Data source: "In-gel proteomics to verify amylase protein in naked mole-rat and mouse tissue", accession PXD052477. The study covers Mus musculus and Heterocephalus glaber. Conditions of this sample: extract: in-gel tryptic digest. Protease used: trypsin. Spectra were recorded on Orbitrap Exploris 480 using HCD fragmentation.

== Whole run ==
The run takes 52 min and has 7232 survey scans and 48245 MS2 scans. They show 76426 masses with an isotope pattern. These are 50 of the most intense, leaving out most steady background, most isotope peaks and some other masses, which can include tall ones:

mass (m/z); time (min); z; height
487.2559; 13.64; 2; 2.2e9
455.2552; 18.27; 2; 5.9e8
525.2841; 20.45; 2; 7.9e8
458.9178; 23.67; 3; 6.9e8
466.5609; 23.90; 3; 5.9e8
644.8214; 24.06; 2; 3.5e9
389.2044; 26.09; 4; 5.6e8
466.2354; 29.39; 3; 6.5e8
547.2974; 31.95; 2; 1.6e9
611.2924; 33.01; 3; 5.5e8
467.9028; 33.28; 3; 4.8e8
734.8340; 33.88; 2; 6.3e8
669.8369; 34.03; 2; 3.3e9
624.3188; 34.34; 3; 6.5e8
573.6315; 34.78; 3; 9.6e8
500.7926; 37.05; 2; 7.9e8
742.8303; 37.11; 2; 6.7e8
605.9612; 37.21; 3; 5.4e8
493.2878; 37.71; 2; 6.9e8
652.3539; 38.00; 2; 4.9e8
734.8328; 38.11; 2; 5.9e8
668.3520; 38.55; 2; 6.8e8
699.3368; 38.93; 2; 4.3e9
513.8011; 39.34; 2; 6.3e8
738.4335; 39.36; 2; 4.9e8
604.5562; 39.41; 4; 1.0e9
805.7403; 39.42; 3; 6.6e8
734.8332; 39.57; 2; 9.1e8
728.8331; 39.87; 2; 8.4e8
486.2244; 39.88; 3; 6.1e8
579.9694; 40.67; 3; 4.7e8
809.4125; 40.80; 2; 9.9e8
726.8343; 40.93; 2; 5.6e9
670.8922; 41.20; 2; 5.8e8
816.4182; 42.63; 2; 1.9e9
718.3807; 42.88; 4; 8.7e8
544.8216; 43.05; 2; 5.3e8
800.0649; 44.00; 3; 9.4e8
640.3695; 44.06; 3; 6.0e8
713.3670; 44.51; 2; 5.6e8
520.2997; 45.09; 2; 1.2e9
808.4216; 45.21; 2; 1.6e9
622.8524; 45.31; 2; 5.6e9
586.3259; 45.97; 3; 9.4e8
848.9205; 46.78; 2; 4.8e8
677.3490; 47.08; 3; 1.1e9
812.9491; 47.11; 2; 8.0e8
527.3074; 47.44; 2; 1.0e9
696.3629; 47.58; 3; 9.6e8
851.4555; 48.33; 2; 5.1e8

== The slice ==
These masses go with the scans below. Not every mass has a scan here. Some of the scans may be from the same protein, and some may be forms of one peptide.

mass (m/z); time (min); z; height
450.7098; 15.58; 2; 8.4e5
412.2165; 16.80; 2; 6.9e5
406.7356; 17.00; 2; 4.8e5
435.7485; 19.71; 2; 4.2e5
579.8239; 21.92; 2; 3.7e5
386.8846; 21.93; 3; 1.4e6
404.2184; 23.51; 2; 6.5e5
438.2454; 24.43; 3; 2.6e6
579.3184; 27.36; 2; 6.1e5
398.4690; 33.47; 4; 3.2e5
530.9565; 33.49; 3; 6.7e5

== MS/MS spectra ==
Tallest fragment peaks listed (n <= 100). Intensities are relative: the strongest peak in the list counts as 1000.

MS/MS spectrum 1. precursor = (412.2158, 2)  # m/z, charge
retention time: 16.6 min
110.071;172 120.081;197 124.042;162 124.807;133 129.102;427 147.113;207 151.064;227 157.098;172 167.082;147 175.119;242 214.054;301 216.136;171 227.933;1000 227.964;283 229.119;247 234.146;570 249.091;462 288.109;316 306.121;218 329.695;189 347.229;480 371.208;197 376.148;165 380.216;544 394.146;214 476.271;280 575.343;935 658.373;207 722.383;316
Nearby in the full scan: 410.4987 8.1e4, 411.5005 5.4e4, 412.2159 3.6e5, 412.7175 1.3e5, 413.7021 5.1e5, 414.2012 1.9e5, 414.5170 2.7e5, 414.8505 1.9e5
Peptide call: TM(ox)VEISK
Assignment confidence: very high
From: Tetratricopeptide repeat protein 38 (Ttc38, G5BVB1, Heterocephalus glaber)
Matched peaks:
129.102 y1-H2O
147.113 y1
216.136 y2-H2O
234.146 y2
249.091 b2
347.229 y3
380.216 precursor-CH4SO^2
476.271 y4
575.343 y5
658.373 y6-CH4SO
722.383 y6

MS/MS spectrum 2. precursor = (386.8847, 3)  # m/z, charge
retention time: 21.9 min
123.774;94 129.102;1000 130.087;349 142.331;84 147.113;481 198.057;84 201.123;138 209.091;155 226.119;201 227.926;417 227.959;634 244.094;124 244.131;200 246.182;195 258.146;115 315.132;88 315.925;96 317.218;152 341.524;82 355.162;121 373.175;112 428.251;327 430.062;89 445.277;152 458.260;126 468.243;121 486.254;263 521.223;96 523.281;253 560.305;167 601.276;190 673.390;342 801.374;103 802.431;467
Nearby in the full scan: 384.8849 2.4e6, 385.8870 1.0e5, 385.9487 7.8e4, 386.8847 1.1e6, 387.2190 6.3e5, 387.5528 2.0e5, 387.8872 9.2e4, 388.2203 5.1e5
Peptide call: LDKELDQAVK
Assignment confidence: very high
From: Tetratricopeptide repeat protein 38 (Ttc38, G5BVB1, Heterocephalus glaber)
Matched peaks:
129.102 y1-H2O
130.087 y1-NH3
147.113 y1
201.123 a2
244.094 internal-DQ
244.131 internal-DK
246.182 y2
258.146 internal-KE
315.132 internal-DQA
317.218 y3
355.162 internal-DKE-H2O
373.175 internal-DKE
428.251 y4-NH3
445.277 y4
458.260 a4
468.243 b4-H2O
486.254 b4
523.281 y9^2
560.305 y5
673.390 y6
802.431 y7

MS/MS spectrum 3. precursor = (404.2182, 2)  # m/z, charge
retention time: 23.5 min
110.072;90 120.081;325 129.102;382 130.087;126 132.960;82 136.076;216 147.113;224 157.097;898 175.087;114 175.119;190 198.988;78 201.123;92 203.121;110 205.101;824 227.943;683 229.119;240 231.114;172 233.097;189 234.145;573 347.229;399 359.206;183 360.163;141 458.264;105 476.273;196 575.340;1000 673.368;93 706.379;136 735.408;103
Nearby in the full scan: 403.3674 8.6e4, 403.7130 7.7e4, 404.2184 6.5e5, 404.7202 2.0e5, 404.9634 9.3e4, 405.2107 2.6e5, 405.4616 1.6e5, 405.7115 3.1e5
Against scan 1, this peptide measures about 16.00 Da lighter. The peaks in common include that scan's y1, y2, y3, y4 and y5. Shifted by that mass: that scan's b2 to 233.097, y6 to 706.379.
Peptide call: TMVEISK
Assignment confidence: very high
From: Tetratricopeptide repeat protein 38 (Ttc38, G5BVB1, Heterocephalus glaber)
Matched peaks:
129.102 y1-H2O
130.087 y1-NH3
147.113 y1
201.123 internal-IS
203.121 internal-MV-CO
205.101 a2
229.119 internal-VE
231.114 internal-MV
233.097 b2
234.145 y2
347.229 y3
458.264 y4-H2O
476.273 y4
575.340 y5
706.379 y6

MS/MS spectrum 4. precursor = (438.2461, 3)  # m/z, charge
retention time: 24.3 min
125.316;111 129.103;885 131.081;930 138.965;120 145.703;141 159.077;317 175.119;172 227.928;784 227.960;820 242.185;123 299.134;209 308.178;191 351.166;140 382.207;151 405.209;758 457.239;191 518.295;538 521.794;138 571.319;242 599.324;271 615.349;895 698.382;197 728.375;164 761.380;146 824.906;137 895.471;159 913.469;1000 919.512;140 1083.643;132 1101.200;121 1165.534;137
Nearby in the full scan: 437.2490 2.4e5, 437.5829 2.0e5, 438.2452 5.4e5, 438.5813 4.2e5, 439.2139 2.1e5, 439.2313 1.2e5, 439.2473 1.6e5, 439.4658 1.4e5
Peptide call: SALKPNSPLTER
Assignment confidence: very high
From: Tetratricopeptide repeat protein 38 (Ttc38, G5BVB1, Heterocephalus glaber)
Matched peaks:
131.081 a2
159.077 b2
175.119 y1
242.185 internal-LK
299.134 internal-PNS
308.178 y5^2
405.209 y3
457.239 y8^2
518.295 y4
615.349 y5
698.382 b7
895.471 y8-H2O
913.469 y8

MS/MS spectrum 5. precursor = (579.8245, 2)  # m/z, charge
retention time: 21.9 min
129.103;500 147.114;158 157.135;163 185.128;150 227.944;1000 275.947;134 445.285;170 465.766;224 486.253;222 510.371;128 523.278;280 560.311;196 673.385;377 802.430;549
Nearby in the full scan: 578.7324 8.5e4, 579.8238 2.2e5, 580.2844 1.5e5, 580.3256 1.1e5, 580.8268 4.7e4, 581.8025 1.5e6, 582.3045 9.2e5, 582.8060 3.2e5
The same neutral mass as scan 2, in a different charge state and at about the same time. Shared peaks include that scan's b4, y1, y4, y5, y6, y7 and y9^2.
Peptide call: LDKELDQAVK
Assignment confidence: very high
From: Tetratricopeptide repeat protein 38 (Ttc38, G5BVB1, Heterocephalus glaber)
Matched peaks:
129.103 y1-H2O
147.114 y1
445.285 y4
465.766 y8^2
486.253 b4
523.278 y9^2
560.311 y5
673.385 y6
802.430 y7

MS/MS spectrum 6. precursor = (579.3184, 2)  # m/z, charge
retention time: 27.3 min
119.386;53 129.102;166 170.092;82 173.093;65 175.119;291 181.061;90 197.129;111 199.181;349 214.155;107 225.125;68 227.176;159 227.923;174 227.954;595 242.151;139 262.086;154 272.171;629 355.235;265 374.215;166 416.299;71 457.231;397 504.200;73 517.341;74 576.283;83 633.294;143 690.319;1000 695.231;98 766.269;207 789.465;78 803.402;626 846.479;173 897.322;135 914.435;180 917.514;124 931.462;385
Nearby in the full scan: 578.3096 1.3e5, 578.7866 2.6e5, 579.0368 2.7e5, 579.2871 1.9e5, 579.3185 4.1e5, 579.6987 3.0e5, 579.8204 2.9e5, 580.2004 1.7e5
Peptide call: IIQIGGSDAQR
Assignment confidence: very high
From: Tetratricopeptide repeat protein 38 (Ttc38, G5BVB1, Heterocephalus glaber)
Matched peaks:
175.119 y1
199.181 a2
214.155 internal-IQ-CO
227.176 b2
242.151 internal-IQ
355.235 b3
374.215 y3
457.231 y9-H2O^2
633.294 y6
690.319 y7
803.402 y8
914.435 y9-NH3
931.462 y9

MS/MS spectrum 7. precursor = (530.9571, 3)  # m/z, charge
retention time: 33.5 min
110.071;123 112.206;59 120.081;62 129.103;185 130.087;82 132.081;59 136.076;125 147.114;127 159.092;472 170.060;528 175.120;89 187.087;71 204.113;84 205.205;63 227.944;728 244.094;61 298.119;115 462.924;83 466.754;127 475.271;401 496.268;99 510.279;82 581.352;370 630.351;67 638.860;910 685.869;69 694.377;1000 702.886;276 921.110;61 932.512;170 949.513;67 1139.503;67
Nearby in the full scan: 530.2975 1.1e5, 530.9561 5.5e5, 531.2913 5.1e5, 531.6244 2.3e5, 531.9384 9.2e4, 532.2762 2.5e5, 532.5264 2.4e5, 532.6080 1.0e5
Peptide call: WQDVLPVTRPHSR
Assignment confidence: very high
From: Tetratricopeptide repeat protein 38 (Ttc38, G5BVB1, Heterocephalus glaber)
Matched peaks:
110.071 immonium H
159.092 immonium W
175.120 y1
244.094 internal-QD
298.119 b2-NH3
466.754 y8-NH3^2
475.271 y8^2
496.268 y4
581.352 y10^2
630.351 y11-NH3^2
638.860 y11^2
694.377 y12-NH3^2
702.886 y12^2
932.512 y8-NH3

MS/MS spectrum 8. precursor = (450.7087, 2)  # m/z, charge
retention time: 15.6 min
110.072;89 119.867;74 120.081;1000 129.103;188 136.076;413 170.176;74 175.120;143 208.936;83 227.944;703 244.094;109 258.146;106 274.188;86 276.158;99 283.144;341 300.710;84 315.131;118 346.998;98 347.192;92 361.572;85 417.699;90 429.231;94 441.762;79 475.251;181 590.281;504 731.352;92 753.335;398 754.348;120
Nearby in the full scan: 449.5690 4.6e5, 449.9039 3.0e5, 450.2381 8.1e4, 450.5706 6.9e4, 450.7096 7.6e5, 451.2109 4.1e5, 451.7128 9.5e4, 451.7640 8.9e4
Peptide call: FYDQAEK
Assignment confidence: high
From: Tetratricopeptide repeat protein 38 (Ttc38, G5BVB1, Heterocephalus glaber)
Matched peaks:
120.081 immonium F
129.103 y1-H2O
136.076 immonium Y
244.094 internal-DQ
258.146 y2-H2O
276.158 y2
283.144 a2
315.131 internal-DQA
347.192 y3
475.251 y4
590.281 y5
753.335 y6

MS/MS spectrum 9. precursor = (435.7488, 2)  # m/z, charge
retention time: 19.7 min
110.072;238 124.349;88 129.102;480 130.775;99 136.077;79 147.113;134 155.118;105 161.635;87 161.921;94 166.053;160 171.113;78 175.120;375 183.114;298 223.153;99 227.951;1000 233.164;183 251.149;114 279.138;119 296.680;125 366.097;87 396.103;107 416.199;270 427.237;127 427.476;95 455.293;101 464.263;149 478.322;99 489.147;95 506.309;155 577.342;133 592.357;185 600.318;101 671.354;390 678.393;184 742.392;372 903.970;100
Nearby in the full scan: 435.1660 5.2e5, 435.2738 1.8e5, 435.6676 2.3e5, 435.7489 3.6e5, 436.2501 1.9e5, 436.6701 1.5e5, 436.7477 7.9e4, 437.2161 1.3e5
Peptide call: KAAAIHLM(ox)
Assignment confidence: very high
From: Tetratricopeptide repeat protein 38 (Ttc38, G5BVB1, Heterocephalus glaber)
Matched peaks:
110.072 immonium H
166.053 y1
183.114 b2-NH3
279.138 y2
296.680 b6^2
416.199 y3
427.237 precursor-NH3^2
455.293 b5
592.357 b6
600.318 y5
671.354 y6
678.393 y7-CH4SO
742.392 y7

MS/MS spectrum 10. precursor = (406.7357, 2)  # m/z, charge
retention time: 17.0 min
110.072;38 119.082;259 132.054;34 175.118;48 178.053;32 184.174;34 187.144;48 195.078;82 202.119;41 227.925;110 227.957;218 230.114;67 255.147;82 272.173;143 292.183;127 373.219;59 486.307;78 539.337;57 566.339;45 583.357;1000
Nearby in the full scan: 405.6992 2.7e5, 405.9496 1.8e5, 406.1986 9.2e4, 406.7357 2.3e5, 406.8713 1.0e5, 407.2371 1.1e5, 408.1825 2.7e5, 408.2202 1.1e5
Peptide call: TQPLTPR
Assignment confidence: very high
From: Tetratricopeptide repeat protein 38 (Ttc38, G5BVB1, Heterocephalus glaber)
Matched peaks:
175.118 y1
202.119 a2
230.114 b2
255.147 y2-NH3
272.173 y2
292.183 y5^2
373.219 y3
486.307 y4
566.339 y5-NH3
583.357 y5

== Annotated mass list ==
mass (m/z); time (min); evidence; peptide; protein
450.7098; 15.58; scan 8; FYDQAEK; Ttc38
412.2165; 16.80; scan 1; TM(ox)VEISK; Ttc38
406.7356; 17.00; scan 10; TQPLTPR; Ttc38
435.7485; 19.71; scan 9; KAAAIHLM(ox); Ttc38
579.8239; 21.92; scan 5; LDKELDQAVK; Ttc38
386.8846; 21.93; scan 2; LDKELDQAVK; Ttc38
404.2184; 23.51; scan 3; TMVEISK; Ttc38
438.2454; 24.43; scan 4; SALKPNSPLTER; Ttc38
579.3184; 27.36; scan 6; IIQIGGSDAQR; Ttc38
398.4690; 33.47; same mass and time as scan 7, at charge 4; WQDVLPVTRPHSR; Ttc38
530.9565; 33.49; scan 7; WQDVLPVTRPHSR; Ttc38

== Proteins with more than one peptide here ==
- Scans 1, 2, 3, 4, 5, 6, 7, 8, 9 and 10: 8 peptides of Tetratricopeptide repeat protein 38 (Ttc38, G5BVB1, Heterocephalus glaber). These scans cover residues 85-108, 195-201, 313-325, 405-415, 446-457 and 461-468 of its 468 residues.